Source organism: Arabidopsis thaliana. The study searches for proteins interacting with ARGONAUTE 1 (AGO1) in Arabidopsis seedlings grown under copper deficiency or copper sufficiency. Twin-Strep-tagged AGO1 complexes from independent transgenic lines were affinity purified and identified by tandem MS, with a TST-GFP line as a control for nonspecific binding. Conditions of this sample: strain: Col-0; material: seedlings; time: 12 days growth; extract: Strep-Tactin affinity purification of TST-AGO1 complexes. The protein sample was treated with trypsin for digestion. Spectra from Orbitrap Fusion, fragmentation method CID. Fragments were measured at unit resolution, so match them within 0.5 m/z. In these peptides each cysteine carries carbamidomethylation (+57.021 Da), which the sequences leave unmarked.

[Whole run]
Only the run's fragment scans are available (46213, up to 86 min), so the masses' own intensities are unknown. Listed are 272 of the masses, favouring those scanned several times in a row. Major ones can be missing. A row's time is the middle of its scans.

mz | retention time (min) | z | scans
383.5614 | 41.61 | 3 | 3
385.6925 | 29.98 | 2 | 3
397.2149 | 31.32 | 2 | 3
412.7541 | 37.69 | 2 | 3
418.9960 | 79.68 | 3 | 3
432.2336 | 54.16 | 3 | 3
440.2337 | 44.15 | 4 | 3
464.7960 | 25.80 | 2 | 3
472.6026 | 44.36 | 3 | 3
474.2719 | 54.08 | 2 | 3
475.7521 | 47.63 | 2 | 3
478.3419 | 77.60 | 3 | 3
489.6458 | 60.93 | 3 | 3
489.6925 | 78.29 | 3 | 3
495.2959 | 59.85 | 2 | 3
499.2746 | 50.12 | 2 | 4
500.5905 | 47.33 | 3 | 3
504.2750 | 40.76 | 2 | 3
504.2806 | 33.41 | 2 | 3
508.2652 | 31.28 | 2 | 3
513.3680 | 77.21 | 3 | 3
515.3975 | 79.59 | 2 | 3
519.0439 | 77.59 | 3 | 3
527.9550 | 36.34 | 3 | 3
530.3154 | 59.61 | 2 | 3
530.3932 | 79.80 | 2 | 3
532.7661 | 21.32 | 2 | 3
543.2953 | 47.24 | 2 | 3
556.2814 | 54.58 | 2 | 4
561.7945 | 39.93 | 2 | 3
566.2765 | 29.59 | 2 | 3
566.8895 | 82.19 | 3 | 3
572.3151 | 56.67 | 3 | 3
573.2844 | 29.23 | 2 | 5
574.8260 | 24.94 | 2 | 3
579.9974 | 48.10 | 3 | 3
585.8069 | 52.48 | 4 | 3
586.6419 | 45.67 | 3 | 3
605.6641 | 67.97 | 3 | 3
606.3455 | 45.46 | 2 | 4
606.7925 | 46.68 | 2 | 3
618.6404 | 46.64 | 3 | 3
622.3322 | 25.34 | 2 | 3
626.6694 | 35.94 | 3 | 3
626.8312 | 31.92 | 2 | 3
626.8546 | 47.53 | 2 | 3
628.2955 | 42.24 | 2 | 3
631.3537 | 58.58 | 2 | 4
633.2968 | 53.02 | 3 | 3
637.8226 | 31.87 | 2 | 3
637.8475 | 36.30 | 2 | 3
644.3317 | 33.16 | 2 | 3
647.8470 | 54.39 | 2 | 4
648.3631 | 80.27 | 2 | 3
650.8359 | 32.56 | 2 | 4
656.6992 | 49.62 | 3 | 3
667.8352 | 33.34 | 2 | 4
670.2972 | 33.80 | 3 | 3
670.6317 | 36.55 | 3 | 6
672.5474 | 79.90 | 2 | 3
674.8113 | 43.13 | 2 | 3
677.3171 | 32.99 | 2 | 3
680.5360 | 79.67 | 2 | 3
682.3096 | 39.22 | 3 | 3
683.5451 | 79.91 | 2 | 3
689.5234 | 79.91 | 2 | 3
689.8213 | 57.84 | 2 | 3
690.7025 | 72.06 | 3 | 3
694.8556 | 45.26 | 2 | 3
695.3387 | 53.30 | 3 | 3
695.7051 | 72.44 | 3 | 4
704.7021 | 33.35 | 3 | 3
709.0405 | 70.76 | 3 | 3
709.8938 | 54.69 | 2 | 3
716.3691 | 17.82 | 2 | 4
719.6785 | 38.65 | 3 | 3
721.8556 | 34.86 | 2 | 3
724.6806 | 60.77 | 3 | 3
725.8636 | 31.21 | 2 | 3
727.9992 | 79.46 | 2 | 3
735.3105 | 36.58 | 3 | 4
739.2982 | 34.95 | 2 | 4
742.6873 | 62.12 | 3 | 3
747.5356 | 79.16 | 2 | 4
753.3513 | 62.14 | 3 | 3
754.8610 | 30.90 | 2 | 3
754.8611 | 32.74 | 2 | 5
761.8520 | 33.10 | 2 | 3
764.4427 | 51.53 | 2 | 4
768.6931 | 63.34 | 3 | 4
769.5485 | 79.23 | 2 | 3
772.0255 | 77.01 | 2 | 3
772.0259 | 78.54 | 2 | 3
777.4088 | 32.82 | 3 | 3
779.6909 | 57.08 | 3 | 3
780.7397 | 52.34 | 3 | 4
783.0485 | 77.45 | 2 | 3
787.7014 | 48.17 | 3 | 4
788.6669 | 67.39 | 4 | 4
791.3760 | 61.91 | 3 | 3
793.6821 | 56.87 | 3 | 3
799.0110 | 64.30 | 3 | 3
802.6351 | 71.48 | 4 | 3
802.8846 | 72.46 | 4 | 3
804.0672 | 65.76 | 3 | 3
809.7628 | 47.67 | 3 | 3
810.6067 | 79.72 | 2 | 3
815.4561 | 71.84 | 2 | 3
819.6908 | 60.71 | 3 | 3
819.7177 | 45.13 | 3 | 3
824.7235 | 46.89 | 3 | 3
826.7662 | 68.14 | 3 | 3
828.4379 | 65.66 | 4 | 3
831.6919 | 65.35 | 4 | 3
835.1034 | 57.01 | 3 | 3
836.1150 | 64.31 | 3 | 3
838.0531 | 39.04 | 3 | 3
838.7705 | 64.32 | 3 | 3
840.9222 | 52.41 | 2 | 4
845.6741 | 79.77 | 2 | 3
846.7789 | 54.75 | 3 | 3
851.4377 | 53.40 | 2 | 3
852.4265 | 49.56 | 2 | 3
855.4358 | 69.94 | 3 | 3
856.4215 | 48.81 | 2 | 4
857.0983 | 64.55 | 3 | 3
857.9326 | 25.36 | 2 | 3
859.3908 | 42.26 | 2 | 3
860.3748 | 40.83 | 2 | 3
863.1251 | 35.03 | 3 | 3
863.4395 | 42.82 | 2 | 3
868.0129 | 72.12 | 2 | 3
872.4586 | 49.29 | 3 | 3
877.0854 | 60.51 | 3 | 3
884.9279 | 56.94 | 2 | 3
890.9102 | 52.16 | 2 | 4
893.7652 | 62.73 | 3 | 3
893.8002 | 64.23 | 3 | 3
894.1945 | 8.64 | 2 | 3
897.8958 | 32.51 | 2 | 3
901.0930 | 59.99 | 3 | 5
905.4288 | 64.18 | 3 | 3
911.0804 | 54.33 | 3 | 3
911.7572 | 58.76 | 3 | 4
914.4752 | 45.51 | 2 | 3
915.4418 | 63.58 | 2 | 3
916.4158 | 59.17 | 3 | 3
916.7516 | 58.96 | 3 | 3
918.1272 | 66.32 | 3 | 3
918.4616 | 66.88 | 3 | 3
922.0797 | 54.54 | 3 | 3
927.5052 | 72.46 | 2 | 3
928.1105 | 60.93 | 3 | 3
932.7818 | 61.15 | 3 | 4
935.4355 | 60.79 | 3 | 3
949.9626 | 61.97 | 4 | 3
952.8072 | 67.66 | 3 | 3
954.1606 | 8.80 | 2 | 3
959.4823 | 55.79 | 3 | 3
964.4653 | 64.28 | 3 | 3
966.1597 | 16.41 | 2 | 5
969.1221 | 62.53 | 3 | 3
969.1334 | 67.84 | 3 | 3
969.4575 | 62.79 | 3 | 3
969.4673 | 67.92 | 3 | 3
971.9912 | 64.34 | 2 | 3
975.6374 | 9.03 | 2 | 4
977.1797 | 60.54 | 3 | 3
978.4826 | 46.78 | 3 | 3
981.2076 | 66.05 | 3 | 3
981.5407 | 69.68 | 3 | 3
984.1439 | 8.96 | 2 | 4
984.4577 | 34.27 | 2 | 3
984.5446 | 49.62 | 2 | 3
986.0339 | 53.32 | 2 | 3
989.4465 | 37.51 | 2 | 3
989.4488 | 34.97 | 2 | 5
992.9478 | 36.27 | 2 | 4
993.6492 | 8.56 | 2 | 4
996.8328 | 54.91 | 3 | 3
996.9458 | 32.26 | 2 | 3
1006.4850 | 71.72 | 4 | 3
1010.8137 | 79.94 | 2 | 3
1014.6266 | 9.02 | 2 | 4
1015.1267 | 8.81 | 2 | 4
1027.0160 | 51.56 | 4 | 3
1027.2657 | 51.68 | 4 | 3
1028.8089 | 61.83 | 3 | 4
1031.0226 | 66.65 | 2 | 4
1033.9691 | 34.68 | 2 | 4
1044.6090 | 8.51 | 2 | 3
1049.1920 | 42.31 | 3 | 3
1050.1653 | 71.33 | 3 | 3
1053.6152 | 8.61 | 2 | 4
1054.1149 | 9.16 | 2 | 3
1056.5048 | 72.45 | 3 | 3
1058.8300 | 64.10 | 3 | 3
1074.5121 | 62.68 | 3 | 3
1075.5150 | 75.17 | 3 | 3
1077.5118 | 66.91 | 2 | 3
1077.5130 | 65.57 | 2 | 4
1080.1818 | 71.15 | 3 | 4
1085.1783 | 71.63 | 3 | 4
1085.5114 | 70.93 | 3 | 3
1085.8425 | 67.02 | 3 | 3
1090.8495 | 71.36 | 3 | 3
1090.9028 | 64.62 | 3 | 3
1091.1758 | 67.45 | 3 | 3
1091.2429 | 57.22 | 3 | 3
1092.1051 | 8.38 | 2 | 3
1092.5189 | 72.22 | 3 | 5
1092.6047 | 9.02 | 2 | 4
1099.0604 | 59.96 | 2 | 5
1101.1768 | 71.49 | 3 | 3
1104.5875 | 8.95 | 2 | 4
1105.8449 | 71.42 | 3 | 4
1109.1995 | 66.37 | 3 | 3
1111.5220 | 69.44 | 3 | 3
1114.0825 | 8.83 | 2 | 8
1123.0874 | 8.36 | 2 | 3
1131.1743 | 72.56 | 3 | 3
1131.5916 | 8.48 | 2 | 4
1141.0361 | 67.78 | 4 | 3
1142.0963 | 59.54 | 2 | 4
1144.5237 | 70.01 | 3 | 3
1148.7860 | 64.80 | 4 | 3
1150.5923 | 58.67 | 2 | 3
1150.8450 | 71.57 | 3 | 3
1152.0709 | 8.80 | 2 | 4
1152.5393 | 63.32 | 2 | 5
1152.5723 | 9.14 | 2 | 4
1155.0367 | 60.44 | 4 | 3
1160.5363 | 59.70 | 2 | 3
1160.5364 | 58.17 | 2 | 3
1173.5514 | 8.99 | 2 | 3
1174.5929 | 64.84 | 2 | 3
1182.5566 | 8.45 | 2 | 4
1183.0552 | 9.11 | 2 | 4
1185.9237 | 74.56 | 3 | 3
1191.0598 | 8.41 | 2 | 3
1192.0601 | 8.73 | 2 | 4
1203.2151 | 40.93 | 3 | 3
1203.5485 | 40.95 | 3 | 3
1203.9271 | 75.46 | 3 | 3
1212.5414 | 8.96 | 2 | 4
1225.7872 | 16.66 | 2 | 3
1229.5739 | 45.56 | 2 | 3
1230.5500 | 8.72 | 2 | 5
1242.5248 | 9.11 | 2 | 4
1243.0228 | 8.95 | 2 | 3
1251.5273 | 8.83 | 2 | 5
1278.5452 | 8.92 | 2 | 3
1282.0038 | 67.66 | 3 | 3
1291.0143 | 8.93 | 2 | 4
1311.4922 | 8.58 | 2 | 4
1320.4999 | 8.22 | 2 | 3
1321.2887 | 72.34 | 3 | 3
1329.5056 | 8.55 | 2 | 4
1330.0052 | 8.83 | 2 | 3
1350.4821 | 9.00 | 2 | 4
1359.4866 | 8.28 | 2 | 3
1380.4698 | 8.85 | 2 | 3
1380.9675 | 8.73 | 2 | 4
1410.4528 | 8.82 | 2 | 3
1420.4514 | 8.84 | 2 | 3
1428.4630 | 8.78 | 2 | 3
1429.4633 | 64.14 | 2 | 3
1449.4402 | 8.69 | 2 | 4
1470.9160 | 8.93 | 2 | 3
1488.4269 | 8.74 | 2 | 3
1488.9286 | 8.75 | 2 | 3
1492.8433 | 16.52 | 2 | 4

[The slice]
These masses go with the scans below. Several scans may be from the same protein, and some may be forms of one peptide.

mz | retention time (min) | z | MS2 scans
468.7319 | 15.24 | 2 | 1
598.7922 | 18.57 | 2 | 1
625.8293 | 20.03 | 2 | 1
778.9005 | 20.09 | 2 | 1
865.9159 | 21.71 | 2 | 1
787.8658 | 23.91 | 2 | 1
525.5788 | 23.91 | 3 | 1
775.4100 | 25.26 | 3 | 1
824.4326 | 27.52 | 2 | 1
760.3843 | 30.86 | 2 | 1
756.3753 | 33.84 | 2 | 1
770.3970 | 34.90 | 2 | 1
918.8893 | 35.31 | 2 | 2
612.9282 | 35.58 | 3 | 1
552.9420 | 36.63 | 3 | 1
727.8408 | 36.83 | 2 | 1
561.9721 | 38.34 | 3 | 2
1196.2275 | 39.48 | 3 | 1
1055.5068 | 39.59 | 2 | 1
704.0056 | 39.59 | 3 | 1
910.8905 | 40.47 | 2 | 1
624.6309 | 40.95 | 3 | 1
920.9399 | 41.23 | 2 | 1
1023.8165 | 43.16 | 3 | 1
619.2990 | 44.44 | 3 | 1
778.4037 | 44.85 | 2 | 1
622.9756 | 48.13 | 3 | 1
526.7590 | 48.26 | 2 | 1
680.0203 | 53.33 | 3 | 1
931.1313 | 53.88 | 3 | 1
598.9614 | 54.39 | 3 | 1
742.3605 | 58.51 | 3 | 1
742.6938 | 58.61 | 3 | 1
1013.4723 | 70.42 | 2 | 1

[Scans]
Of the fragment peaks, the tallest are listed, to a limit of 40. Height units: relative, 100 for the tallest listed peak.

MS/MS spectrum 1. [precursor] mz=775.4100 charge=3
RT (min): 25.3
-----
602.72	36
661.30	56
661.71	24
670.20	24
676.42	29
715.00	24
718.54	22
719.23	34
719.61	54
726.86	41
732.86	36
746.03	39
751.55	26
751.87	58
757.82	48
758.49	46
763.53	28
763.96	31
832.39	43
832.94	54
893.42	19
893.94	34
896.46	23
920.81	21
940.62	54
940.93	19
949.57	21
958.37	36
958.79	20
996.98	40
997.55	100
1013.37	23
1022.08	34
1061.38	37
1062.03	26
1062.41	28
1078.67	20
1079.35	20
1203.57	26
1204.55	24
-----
Peak labels:
661.30  y6
1203.57  y12
602.72  y12++
715.00  y14++
893.94  y17++
958.37  y18++
1022.08  y19++
1078.67  y20++
719.61  y20+++
751.87  y21+++
896.46  b8
832.39  b16++
940.62  b18++
996.98  b19++
1061.38  b20++
726.86  b21+++
1204.55  y12 13C
Peptide matches:
* APLQETKKPQPGSADDSEIKGK, 90%
Protein: Protein ESSENTIAL FOR POTEXVIRUS ACCUMULATION 1 (EXA1, Q9FMM3)

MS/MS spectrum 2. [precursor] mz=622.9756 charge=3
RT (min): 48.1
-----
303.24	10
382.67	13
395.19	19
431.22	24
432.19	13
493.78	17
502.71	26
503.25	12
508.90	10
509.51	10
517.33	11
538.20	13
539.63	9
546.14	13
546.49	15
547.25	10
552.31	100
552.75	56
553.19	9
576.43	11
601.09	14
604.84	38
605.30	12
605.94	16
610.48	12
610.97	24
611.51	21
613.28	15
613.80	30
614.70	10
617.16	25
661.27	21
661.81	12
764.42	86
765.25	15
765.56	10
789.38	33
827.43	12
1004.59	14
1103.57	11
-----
Peak labels:
303.24  y2
431.22  y3
546.49  y4
764.42  y6
382.67  y6++
539.63  y9++
789.38  b6
1004.59  b8
502.71  b8++
1103.57  b9
552.31  b9++
661.27  b11++
493.78  b8-H2O++
765.25  y6 13C
Peptide matches:
* QQQQLYSQVFADQQR, 99%
Protein: Protein ESSENTIAL FOR POTEXVIRUS ACCUMULATION 1 (EXA1, Q9FMM3)

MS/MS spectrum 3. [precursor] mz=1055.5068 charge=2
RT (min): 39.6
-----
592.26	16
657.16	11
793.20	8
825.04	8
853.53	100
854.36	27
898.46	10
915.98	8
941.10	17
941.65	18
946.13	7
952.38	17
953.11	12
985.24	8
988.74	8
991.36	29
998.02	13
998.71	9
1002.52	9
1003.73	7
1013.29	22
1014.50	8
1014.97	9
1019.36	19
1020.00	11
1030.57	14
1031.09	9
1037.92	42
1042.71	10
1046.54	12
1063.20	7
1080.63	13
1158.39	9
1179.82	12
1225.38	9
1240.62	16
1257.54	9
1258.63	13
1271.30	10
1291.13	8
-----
Peak labels:
853.53  y7
952.38  y8
1080.63  y9
1179.82  y10
825.04  y14++
998.02  y17++
1030.57  b9
1257.54  b11
1240.62  b11-NH3
657.16  y5 or b6-H2O
1046.54  parent-H2O++
854.36  y7 13C
Peptide matches:
* DMSQVNQQVQVPVSHEER, 90%
Protein: Protein ESSENTIAL FOR POTEXVIRUS ACCUMULATION 1 (EXA1, Q9FMM3)

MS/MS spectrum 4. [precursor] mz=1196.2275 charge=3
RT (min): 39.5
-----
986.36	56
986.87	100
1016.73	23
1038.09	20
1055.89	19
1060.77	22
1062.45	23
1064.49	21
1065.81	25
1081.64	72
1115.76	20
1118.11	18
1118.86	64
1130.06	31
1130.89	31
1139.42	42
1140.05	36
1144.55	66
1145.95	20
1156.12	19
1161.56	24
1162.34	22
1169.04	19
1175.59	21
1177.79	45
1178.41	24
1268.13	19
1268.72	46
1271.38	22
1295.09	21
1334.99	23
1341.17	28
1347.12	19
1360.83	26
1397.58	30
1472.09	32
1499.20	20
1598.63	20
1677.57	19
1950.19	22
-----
Peak labels:
1175.59  y11
1360.83  y13
986.87  y20++
1268.13  y25++
1347.12  y27++
1397.58  y28++
1177.79  b24++
1271.38  b26++
1598.63  b16-NH3
1169.04  b24-H2O++
Peptide matches:
* M(+15.99)SPGGSIFTSAPNQSHPPGSASDKGESGPGEPPHLR, 90%
Protein: Protein ESSENTIAL FOR POTEXVIRUS ACCUMULATION 1 (EXA1, Q9FMM3)

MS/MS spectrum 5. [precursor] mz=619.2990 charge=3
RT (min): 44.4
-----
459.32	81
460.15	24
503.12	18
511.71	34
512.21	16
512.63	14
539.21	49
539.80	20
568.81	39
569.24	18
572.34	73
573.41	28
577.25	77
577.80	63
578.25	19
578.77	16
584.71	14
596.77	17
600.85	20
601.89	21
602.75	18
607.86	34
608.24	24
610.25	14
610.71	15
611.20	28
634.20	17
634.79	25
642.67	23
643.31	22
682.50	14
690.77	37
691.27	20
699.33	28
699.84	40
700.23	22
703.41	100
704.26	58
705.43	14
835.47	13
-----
Peak labels:
459.32  y4
572.34  y5
703.41  y6
511.71  b10++
577.25  b11++
699.33  b13++
460.15  y4 13C
573.41  y5 13C
704.26  y6 13C
Peptide matches:
* DSINHLGGNNMMLPQSK, 90%
Protein: Protein ESSENTIAL FOR POTEXVIRUS ACCUMULATION 1 (EXA1, Q9FMM3)

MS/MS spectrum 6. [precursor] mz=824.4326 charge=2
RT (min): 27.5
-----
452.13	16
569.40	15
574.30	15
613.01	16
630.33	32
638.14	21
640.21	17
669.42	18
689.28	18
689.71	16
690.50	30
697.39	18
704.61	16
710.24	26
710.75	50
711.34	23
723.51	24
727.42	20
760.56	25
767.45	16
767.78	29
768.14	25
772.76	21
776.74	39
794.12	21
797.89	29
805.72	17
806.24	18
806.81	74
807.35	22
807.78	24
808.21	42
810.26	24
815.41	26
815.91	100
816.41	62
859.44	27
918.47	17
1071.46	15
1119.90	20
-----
Peak labels:
630.33  y5
638.14  y11++
723.51  y13++
689.28  b7
727.42  y6-H2O
815.91  parent-H2O++
816.41  parent-NH3++
Peptide matches:
* TTGNGEETLDNLKKK, 90%
Protein: Protein ESSENTIAL FOR POTEXVIRUS ACCUMULATION 1 (EXA1, Q9FMM3)

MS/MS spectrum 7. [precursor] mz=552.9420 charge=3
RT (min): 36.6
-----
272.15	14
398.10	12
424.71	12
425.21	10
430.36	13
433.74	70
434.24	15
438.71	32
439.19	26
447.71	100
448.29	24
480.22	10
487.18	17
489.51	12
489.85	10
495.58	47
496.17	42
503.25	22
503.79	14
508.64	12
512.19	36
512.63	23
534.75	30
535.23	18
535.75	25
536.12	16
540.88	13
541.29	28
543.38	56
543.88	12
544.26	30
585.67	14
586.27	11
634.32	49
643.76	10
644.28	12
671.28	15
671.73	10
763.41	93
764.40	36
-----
Peak labels:
272.15  y2
487.18  y4
634.32  y5
763.41  y6
480.22  y8++
644.28  y11++
495.58  y13+++
398.10  b8++
447.71  b9++
512.19  b10++
585.67  b11++
438.71  b9-H2O++
764.40  y6 13C
Peptide matches:
* DGPTGRNPVEFSQPR, 99%
Protein: Protein ESSENTIAL FOR POTEXVIRUS ACCUMULATION 1 (EXA1, Q9FMM3)

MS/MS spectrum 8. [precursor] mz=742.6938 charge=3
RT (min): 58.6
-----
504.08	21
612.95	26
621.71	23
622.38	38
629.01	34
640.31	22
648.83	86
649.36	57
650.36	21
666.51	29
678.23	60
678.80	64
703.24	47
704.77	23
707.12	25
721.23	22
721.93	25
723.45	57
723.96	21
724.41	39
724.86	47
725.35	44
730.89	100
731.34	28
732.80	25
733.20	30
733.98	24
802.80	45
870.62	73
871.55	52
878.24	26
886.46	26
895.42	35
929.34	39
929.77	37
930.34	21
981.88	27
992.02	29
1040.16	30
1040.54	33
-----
Peak labels:
622.38  y5
723.45  y6
870.62  y7
648.83  y11++
703.24  b6
929.34  b8
621.71  b11++
678.80  b12++
802.80  b14++
1040.16  b18++
612.95  b11-H2O++
871.55  y7 13C
Peptide matches:
* AKDCPMPEPSELFTNVYVK via the M+1 peak, 90%
Protein: Pyruvate dehydrogenase E1 component subunit alpha-1, mitochondrial (E1 ALPHA, P52901)

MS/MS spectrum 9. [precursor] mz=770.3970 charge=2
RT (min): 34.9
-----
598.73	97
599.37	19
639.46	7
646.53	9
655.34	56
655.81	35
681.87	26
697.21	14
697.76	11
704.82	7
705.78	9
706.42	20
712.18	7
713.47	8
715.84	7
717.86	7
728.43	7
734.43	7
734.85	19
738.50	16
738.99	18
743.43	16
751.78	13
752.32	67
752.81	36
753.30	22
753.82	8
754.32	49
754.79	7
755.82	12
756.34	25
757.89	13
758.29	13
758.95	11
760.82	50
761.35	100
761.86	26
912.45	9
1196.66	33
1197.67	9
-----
Peak labels:
743.43  y6
1196.66  y10
598.73  y10++
655.34  y11++
704.82  y12++
912.45  b8
761.35  parent-H2O++
1197.67  y10 13C
Peptide matches:
* MVLPDQIDDTHKK, 99%
Protein: Protein ESSENTIAL FOR POTEXVIRUS ACCUMULATION 1 (EXA1, Q9FMM3)

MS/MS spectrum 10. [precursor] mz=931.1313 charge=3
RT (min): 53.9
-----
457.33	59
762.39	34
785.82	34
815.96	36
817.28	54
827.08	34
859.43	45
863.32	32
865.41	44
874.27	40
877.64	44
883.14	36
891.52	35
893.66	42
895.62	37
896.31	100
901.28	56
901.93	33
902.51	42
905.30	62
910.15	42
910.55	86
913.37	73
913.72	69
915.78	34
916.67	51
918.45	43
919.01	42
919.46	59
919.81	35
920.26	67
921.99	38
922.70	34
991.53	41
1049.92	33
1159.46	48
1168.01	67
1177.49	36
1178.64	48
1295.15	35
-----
Peak labels:
457.33  y5
762.39  y8
863.32  y9
920.26  y10
991.53  y11
1177.49  y13
1178.64  y24++
865.41  b17++
901.28  b18++
1168.01  b24++
Peptide matches:
* SGPPPGFTGAKQNEFVDAAGTSAFPGVGK, 90%
Protein: Protein ESSENTIAL FOR POTEXVIRUS ACCUMULATION 1 (EXA1, Q9FMM3)

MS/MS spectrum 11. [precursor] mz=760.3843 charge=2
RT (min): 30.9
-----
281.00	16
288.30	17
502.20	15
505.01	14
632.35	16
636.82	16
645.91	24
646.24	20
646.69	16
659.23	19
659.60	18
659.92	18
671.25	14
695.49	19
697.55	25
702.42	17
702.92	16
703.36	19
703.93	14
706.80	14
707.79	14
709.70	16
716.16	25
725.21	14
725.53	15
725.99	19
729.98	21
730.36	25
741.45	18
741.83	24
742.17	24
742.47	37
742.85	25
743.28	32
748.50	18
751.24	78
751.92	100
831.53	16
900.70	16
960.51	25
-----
Peak labels:
502.20  y4
730.36  y6
831.53  y7
960.51  y8
659.23  y12++
671.25  b7-H2O
751.24  parent-H2O++
Peptide matches:
* TTGNGEETLDNLKK, 90%
Protein: Protein ESSENTIAL FOR POTEXVIRUS ACCUMULATION 1 (EXA1, Q9FMM3)

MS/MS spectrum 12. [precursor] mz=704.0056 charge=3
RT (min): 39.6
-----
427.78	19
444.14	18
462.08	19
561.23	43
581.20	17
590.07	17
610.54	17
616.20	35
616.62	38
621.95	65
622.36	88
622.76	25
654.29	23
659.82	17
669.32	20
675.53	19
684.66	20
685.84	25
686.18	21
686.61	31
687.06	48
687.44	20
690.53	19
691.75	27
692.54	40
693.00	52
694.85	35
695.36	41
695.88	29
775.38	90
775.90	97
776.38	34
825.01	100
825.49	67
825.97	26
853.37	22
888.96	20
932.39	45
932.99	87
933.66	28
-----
Peak labels:
853.37  y7
654.29  y11++
775.38  y13++
825.01  y14++
888.96  y15++
932.39  y16++
622.36  y16+++
462.08  b4
561.23  b5
444.14  b4-H2O
Peptide matches:
* DMSQVNQQVQVPVSHEER, 90%
Protein: Protein ESSENTIAL FOR POTEXVIRUS ACCUMULATION 1 (EXA1, Q9FMM3)

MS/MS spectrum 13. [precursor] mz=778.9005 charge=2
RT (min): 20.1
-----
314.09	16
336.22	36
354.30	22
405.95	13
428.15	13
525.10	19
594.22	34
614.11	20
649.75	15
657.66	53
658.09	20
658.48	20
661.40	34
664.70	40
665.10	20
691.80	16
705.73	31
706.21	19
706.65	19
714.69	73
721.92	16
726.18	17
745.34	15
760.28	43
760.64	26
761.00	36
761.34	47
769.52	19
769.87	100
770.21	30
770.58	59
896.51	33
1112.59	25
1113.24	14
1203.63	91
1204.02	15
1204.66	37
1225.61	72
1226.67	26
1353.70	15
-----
Peak labels:
661.40  y6
1203.63  y12
354.30  b3
896.51  b9
1112.59  b11
1225.61  b12
1353.70  b13
336.22  b3-H2O
769.87  parent-H2O++
1226.67  b12 13C
Peptide matches:
* KPQPGSADDSEIKGK, 99%
Protein: Protein ESSENTIAL FOR POTEXVIRUS ACCUMULATION 1 (EXA1, Q9FMM3)

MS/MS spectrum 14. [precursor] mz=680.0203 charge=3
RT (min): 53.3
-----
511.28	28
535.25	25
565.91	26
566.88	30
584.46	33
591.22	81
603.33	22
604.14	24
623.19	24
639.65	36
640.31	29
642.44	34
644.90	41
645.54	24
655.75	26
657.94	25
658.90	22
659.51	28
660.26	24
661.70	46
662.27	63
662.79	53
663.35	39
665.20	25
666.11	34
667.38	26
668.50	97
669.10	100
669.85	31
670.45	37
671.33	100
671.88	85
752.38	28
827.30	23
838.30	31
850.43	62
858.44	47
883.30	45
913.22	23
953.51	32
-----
Peak labels:
535.25  y5
838.30  y8
953.51  y9
913.22  y17++
858.44  b8
752.38  b14++
591.22  b5 or y11++
Peptide matches:
* RGDYVPGLKVDGMDAFAVK, 90%
Protein: Pyruvate dehydrogenase E1 component subunit alpha-1, mitochondrial (E1 ALPHA, P52901)

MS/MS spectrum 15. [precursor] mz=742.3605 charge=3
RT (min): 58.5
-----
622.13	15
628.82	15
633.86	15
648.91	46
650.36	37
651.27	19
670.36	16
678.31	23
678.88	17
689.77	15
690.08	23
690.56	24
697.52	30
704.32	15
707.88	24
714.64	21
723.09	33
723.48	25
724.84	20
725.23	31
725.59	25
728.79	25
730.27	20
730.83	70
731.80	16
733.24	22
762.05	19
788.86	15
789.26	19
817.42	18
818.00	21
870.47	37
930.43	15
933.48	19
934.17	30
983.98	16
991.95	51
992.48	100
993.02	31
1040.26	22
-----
Peak labels:
723.48  y6
870.47  y7
648.91  y11++
762.05  y13++
678.31  b12++
1040.26  b18++
622.13  b11++ or y5
Peptide matches:
* AKDCPMPEPSELFTNVYVK, 90%
Protein: Pyruvate dehydrogenase E1 component subunit alpha-1, mitochondrial (E1 ALPHA, P52901)

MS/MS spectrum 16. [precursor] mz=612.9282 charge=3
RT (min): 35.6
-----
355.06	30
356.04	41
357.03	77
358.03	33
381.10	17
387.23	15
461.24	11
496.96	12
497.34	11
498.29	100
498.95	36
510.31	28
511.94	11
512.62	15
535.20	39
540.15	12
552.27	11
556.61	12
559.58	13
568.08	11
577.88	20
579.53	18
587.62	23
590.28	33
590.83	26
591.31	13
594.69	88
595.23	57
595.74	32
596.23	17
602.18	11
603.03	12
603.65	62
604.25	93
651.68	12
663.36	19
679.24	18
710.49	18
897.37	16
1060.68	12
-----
Peak labels:
535.20  y4
381.10  b4
587.62  b11++
651.68  b12++
663.36  y5 or y11++
Peptide matches:
* VHSGMGETDM(+15.99)LQNDMR, 70%
* VHSGM(+15.99)GETDMLQNDMR, 15%
Positional isomers that this scan does not fully resolve.
Protein: Protein ESSENTIAL FOR POTEXVIRUS ACCUMULATION 1 (EXA1, Q9FMM3)

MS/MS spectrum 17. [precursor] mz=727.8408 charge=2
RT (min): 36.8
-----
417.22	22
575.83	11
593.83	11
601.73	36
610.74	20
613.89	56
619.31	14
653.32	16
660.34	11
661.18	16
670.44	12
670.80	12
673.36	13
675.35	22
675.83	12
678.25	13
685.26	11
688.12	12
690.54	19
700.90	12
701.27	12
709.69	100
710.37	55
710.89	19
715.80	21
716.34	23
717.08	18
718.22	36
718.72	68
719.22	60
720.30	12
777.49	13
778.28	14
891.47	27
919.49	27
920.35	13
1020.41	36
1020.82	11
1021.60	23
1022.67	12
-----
Peak labels:
619.31  y5
777.49  y7
891.47  y8
1020.41  y9
678.25  b6
660.34  b6-H2O
417.22  y3 or b4-H2O
718.72  parent-H2O++
Peptide matches:
* FSTVENGTSDIER, 99%
Protein: RAF-like serine/threonine-protein kinase 20 (RAF20, Q9SAJ2)

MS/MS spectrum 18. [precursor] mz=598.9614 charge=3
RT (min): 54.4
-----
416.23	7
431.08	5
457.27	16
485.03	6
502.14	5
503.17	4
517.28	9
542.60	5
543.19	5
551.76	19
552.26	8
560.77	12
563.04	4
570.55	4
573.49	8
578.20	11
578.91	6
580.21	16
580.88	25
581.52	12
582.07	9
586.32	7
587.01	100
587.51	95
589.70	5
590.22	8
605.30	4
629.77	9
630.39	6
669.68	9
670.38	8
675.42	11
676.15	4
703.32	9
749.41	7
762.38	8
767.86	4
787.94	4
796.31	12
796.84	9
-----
Compared with scan 10, the neutral mass is about 996.51 Da lighter. Recurring here: that scan's y5 and y8. Shifted by that mass, divided by the ion's charge: scan 10's b24++ to 669.68 (b13++ here).
Peak labels:
457.27  y5
675.42  y7
762.38  y8
517.28  b10++
560.77  b11++
669.68  b13++
796.31  b16++
502.14  b4-NH3
551.76  b11-H2O++
587.51  b12-H2O++
Peptide matches:
* QNEFVDAAGTSAFPGVGK, 60%
Protein: Protein ESSENTIAL FOR POTEXVIRUS ACCUMULATION 1 (EXA1, Q9FMM3), if the peptide is right

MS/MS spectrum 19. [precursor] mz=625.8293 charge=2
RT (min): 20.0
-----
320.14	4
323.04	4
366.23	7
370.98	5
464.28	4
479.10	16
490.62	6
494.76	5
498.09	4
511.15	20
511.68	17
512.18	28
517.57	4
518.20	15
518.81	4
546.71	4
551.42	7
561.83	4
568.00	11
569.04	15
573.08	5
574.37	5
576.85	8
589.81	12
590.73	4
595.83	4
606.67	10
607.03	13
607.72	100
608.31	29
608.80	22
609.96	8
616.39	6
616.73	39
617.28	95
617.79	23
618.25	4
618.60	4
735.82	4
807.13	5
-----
Peak labels:
607.72  y5
561.83  y10++
320.14  y2-H2O
498.09  b5-H2O
616.39  a6
617.28  parent-H2O++
Peptide matches:
* QNTTAKPATYR, 90%
Protein: RAF-like serine/threonine-protein kinase 20 (RAF20, Q9SAJ2)

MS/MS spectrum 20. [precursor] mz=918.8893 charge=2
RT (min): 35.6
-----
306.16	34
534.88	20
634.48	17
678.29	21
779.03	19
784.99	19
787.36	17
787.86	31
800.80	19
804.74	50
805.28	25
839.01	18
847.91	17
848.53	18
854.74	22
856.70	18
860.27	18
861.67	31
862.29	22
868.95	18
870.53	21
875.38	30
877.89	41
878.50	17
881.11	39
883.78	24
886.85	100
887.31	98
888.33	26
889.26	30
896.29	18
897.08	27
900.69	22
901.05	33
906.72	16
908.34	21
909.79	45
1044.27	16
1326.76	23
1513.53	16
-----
Peak labels:
306.16  y2
1513.53  y13
800.80  y14++
896.29  b9-H2O
909.79  parent-H2O++
Peptide matches:
* VHSGMGETDM(+15.99)LQNDMR, 80%
* VHSGM(+15.99)GETDMLQNDMR, 5%
Positional isomers that this scan does not fully resolve.
Protein: Protein ESSENTIAL FOR POTEXVIRUS ACCUMULATION 1 (EXA1, Q9FMM3)

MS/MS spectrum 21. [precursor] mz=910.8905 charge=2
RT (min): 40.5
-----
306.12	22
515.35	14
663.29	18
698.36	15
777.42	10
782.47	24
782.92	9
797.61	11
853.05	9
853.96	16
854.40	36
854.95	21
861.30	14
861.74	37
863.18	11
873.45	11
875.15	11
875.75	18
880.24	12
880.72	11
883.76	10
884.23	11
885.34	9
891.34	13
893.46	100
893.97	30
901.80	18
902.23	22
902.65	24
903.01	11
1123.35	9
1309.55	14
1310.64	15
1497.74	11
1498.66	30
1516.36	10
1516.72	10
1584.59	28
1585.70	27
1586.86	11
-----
Peak labels:
663.29  y5
1123.35  y9
1309.55  y11
1584.59  y14
861.74  y15++
698.36  b7
1498.66  b14-NH3
306.12  y2 or b3-H2O
1497.74  y13 or b14-H2O
901.80  parent-H2O++
1585.70  y14 13C
Peptide matches:
* VHSGMGETDMLQNDMR, 90%
Protein: Protein ESSENTIAL FOR POTEXVIRUS ACCUMULATION 1 (EXA1, Q9FMM3)

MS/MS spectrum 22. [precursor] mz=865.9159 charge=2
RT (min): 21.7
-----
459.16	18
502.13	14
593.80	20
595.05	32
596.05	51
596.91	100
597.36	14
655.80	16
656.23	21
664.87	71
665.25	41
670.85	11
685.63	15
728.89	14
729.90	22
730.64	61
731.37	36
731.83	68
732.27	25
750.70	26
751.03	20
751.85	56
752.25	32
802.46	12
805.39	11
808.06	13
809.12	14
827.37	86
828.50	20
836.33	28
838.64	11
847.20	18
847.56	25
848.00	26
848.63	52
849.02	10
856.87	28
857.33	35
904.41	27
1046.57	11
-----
Peak labels:
459.16  y3
827.37  y7
664.87  y12++
904.41  b8
1046.57  b10
857.33  parent-H2O++
828.50  y7 13C
Peptide matches:
* WTDSGNKDAAPEQRR, 50%
Protein: Protein ESSENTIAL FOR POTEXVIRUS ACCUMULATION 1 (EXA1, Q9FMM3), if the peptide is right

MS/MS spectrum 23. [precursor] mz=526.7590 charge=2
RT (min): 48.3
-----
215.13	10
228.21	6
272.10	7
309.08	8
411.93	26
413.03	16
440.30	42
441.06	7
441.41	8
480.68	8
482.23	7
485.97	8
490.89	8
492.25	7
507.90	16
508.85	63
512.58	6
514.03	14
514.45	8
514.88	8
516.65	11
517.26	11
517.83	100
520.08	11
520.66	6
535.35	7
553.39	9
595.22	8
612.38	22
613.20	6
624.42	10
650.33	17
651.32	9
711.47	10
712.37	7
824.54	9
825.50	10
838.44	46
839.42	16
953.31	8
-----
Relative to scan 14, this peptide measures about 985.54 Da lighter. Shared peaks include scan 14's y5, y8 and y9.
Peak labels:
535.35  y5
650.33  y6
838.44  y8
953.31  y9
215.13  b2
272.10  b3
228.21  y2-H2O
517.83  parent-H2O++
651.32  y6 13C
839.42  y8 13C
Peptide matches:
* VDGMDAFAVK, 99%
Protein: Pyruvate dehydrogenase E1 component subunit alpha-1, mitochondrial (E1 ALPHA, P52901)

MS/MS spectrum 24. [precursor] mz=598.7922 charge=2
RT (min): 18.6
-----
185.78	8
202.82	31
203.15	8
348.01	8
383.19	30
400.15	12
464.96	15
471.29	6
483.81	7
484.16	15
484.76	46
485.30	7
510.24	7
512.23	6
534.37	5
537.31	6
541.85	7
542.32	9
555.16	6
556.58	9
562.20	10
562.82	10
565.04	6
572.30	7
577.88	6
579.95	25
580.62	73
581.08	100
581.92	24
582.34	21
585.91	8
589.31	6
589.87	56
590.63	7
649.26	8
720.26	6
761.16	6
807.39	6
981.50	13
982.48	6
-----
Peak labels:
562.20  y6
649.26  y7
720.26  y8
807.39  y9
981.50  y11
541.85  y12++
400.15  y4-H2O
761.16  b9-H2O
589.87  parent-H2O++
982.48  y11 13C
Peptide matches:
* NTSSSASGSVTAK, 99%
Protein: RAF-like serine/threonine-protein kinase 20 (RAF20, Q9SAJ2)

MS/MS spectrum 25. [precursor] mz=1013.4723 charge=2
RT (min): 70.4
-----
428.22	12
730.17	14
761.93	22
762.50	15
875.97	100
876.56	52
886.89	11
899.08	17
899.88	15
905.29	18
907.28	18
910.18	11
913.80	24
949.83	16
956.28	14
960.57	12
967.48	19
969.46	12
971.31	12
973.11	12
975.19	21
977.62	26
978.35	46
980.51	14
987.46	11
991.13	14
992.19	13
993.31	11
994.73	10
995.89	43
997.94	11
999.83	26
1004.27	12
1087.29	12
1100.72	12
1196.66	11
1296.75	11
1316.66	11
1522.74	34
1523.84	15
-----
Peak labels:
1296.75  y11
1522.74  y13
761.93  y13++
875.97  y15++
956.28  y16++
730.17  b6
1004.27  parent-H2O++
1523.84  y13 13C
Peptide matches:
* DCPMPEPSELFTNVYVK, 90%
Protein: Pyruvate dehydrogenase E1 component subunit alpha-1, mitochondrial (E1 ALPHA, P52901)

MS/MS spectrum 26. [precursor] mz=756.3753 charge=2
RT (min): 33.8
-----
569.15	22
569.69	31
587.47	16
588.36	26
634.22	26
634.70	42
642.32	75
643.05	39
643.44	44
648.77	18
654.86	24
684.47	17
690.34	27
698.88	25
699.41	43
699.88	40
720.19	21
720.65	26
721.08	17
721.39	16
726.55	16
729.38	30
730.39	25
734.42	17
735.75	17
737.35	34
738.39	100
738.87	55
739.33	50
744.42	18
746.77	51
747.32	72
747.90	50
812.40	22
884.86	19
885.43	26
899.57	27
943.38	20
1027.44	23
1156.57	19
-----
Peak labels:
569.15  y5
684.47  y6
812.40  y7
899.57  y8
1027.44  y9
1156.57  y10
699.88  y12++
943.38  b8
747.32  parent-H2O++
Peptide matches:
* LLEEQSKDMYAGK, 99%
Protein: Protein ESSENTIAL FOR POTEXVIRUS ACCUMULATION 1 (EXA1, Q9FMM3)

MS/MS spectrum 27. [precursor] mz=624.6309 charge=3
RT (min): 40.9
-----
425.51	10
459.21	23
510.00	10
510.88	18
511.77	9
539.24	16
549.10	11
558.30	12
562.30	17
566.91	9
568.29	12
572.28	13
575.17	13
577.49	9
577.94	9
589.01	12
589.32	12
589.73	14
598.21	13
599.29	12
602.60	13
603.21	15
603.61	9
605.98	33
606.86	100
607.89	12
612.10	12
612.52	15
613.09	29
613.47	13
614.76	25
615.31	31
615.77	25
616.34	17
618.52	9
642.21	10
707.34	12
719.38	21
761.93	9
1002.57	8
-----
Relative to scan 5, the neutral mass is about 16.00 Da heavier. Shared peaks include that scan's b11++, y4 and y5. Moved by the same mass, divided by the ion's charge: scan 5's b13++ to 707.34, y6 to 719.38.
Peak labels:
459.21  y4
572.28  y5
719.38  y6
577.49  b11++
707.34  b13++
568.29  y10++ or b11-H2O++
Peptide matches:
* DSINHLGGNNMM(+15.99)LPQSK, 85%
Protein: Protein ESSENTIAL FOR POTEXVIRUS ACCUMULATION 1 (EXA1, Q9FMM3)

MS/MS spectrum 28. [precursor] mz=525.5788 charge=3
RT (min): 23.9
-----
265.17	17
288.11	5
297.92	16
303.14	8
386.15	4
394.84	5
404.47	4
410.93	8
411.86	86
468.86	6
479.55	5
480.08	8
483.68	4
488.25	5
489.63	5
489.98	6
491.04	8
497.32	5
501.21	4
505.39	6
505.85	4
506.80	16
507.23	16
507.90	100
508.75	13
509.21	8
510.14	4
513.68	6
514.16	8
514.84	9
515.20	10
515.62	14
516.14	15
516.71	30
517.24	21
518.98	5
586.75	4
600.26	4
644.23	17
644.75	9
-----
Peak labels:
303.14  y2
600.26  y5
586.75  y11++
644.75  y12++
288.11  b2
488.25  b9++
514.84  y9++ or b10-H2O++
Peptide matches:
* WTDSGNKDAAPEQR, 90%
Protein: Protein ESSENTIAL FOR POTEXVIRUS ACCUMULATION 1 (EXA1, Q9FMM3)

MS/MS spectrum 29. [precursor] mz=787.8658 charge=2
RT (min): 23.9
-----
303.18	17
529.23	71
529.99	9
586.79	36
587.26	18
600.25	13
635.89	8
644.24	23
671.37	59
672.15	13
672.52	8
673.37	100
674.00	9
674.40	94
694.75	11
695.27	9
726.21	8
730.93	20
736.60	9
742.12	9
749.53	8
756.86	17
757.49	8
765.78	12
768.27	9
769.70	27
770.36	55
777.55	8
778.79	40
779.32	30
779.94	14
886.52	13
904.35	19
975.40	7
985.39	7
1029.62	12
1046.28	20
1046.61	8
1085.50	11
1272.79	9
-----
Same neutral mass as scan 28, in a different charge state and at about the same time. Shared peaks include that scan's y2, y5 and y11++.
Peak labels:
303.18  y2
529.23  y4
600.25  y5
671.37  y6
1085.50  y10
586.79  y11++
694.75  y13++
904.35  b8
975.40  b9
1046.28  b10
768.27  y7-H2O
644.24  b6-NH3
778.79  parent-H2O++
Peptide matches:
* WTDSGNKDAAPEQR, 99%
Protein: Protein ESSENTIAL FOR POTEXVIRUS ACCUMULATION 1 (EXA1, Q9FMM3)

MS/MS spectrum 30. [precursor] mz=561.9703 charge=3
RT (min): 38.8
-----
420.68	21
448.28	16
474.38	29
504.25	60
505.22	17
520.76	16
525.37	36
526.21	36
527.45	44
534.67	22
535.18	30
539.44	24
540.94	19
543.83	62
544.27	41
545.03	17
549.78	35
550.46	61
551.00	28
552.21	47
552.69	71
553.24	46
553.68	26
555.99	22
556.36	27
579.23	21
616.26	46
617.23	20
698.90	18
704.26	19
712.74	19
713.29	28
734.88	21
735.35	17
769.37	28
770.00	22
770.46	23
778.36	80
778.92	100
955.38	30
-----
Peak labels:
420.68  y7++
955.38  y8
535.18  y9++
734.88  y13++
778.36  y14++
616.26  b6
713.29  b13++
769.37  b14++ or y14-H2O++
556.36  parent-H2O+++
617.23  b6 13C
Peptide matches:
* KSADTLIDNDTHLIK, 99%
Protein: Protein ESSENTIAL FOR POTEXVIRUS ACCUMULATION 1 (EXA1, Q9FMM3)

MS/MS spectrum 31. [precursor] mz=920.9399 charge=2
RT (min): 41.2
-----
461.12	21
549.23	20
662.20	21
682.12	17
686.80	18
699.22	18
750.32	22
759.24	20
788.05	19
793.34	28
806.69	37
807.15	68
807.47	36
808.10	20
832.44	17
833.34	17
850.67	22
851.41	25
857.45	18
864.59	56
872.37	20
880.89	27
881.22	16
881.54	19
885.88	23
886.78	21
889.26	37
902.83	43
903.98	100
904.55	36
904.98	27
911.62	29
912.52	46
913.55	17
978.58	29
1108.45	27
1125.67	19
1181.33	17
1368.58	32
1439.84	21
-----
Peak labels:
461.12  y4
662.20  y6
978.58  y9
1125.67  y10
832.44  y8-H2O
1108.45  y10-NH3
699.22  b7-NH3
Peptide matches:
* SSDIANQFQTSNSSLNK, 90%
Protein: Probable WRKY transcription factor 3 (WRKY3, Q9ZQ70)

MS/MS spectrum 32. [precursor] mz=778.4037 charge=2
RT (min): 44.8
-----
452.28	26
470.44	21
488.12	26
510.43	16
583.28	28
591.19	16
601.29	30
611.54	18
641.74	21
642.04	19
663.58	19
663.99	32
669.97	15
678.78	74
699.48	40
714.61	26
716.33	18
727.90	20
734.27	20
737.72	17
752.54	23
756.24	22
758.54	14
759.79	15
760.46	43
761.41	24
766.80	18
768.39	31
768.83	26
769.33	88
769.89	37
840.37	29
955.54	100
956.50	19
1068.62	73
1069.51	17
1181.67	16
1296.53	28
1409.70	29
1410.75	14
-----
Peak labels:
510.43  y4
611.54  y5
840.37  y7
955.54  y8
1068.62  y9
1181.67  y10
641.74  y11++
699.48  y12++
488.12  b5
601.29  b6
716.33  b7
1296.53  b12
1409.70  b13
583.28  b6-H2O
769.33  parent-H2O++
956.50  y8 13C
1069.51  y9 13C
1410.75  b13 13C
Peptide matches:
* SADTLIDNDTHLIK, 99%
Protein: Protein ESSENTIAL FOR POTEXVIRUS ACCUMULATION 1 (EXA1, Q9FMM3)

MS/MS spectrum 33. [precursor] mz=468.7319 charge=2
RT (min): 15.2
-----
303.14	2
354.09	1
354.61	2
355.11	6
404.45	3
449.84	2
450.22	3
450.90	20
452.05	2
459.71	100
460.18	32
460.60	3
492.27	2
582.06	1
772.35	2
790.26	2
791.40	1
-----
Peak labels:
355.11  y3
492.27  y4
404.45  y7++
459.71  parent-H2O++
Peptide matches:
* ESDLHHAK, 99%
Protein: Protein ESSENTIAL FOR POTEXVIRUS ACCUMULATION 1 (EXA1, Q9FMM3)

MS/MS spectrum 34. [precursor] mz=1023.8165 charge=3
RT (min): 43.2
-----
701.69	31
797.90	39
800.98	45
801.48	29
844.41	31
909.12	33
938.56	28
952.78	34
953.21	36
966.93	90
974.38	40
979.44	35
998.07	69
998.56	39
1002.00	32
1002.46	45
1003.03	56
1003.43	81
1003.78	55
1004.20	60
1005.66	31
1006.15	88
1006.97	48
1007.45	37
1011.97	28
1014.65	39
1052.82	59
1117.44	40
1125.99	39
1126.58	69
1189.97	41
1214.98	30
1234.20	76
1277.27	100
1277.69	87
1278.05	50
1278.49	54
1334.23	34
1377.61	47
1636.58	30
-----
Peak labels:
800.98  y16++
844.41  y17++
909.12  y18++
952.78  y19++
1003.43  y20++
1052.82  y21++
1125.99  y22++
1189.97  y23++
1277.27  y25++
1377.61  y27++
938.56  a9
Peptide matches:
* SDNSLSSQFVTSESPANTAQQDSGKEAVGK, 90%
Protein: RAF-like serine/threonine-protein kinase 20 (RAF20, Q9SAJ2)

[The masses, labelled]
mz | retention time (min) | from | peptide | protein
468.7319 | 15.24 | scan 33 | ESDLHHAK | EXA1
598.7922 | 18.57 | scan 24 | NTSSSASGSVTAK | RAF20
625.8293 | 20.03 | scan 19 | QNTTAKPATYR | RAF20
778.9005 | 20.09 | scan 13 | KPQPGSADDSEIKGK | EXA1
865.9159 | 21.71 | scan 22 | WTDSGNKDAAPEQRR (uncertain) | EXA1, if the peptide is right
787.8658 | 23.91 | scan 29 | WTDSGNKDAAPEQR | EXA1
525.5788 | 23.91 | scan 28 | WTDSGNKDAAPEQR | EXA1
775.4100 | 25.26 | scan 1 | APLQETKKPQPGSADDSEIKGK | EXA1
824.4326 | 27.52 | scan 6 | TTGNGEETLDNLKKK | EXA1
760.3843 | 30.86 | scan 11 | TTGNGEETLDNLKK | EXA1
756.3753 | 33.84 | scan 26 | LLEEQSKDMYAGK | EXA1
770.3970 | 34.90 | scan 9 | MVLPDQIDDTHKK | EXA1
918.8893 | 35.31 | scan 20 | VHSGMGETDM(+15.99)LQNDMR (site uncertain) | EXA1
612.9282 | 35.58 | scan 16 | VHSGMGETDM(+15.99)LQNDMR (site uncertain) | EXA1
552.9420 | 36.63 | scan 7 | DGPTGRNPVEFSQPR | EXA1
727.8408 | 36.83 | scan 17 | FSTVENGTSDIER | RAF20
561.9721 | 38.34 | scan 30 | KSADTLIDNDTHLIK | EXA1
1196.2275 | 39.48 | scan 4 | M(+15.99)SPGGSIFTSAPNQSHPPGSASDKGESGPGEPPHLR | EXA1
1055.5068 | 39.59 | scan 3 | DMSQVNQQVQVPVSHEER | EXA1
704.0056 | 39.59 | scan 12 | DMSQVNQQVQVPVSHEER | EXA1
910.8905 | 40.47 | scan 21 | VHSGMGETDMLQNDMR | EXA1
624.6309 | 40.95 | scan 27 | DSINHLGGNNMM(+15.99)LPQSK | EXA1
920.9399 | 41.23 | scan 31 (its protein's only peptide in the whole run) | SSDIANQFQTSNSSLNK | WRKY3 (rests on one peptide)
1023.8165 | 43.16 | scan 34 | SDNSLSSQFVTSESPANTAQQDSGKEAVGK | RAF20
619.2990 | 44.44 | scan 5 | DSINHLGGNNMMLPQSK | EXA1
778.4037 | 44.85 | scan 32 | SADTLIDNDTHLIK | EXA1
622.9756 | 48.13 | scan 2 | QQQQLYSQVFADQQR | EXA1
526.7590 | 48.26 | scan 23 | VDGMDAFAVK | E1 ALPHA
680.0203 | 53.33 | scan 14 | RGDYVPGLKVDGMDAFAVK | E1 ALPHA
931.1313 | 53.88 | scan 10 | SGPPPGFTGAKQNEFVDAAGTSAFPGVGK | EXA1
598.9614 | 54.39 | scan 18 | QNEFVDAAGTSAFPGVGK (uncertain) | EXA1, if the peptide is right
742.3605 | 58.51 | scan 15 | AKDCPMPEPSELFTNVYVK | E1 ALPHA
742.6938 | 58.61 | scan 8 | AKDCPMPEPSELFTNVYVK via the M+1 peak | E1 ALPHA
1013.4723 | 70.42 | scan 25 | DCPMPEPSELFTNVYVK | E1 ALPHA

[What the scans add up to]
- Scans 1, 2, 3, 4, 5, 6, 7, 9, 10, 11, 12, 13, 16, 20, 21, 26, 27, 28, 29, 30, 32 and 33: 17 peptides of Protein ESSENTIAL FOR POTEXVIRUS ACCUMULATION 1 (EXA1, Q9FMM3). These scans cover residues 71-85, 153-166, 262-297, 369-383, 493-509, 607-651, 783-790, 893-907, 934-951, 991-1003, 1064-1076, 1126-1147 and 1150-1164 of its 1714 residues. Scans 18 and 22 may belong here too.
- Scans 8, 14, 15, 23 and 25: 4 peptides of Pyruvate dehydrogenase E1 component subunit alpha-1, mitochondrial (E1 ALPHA, P52901). These scans cover residues 245-263 and 352-370 of its 389 residues.
- Scans 17, 19, 24 and 34: 4 peptides of RAF-like serine/threonine-protein kinase 20 (RAF20, Q9SAJ2). These scans cover residues 115-127, 164-176, 575-585 and 655-684 of its 1248 residues.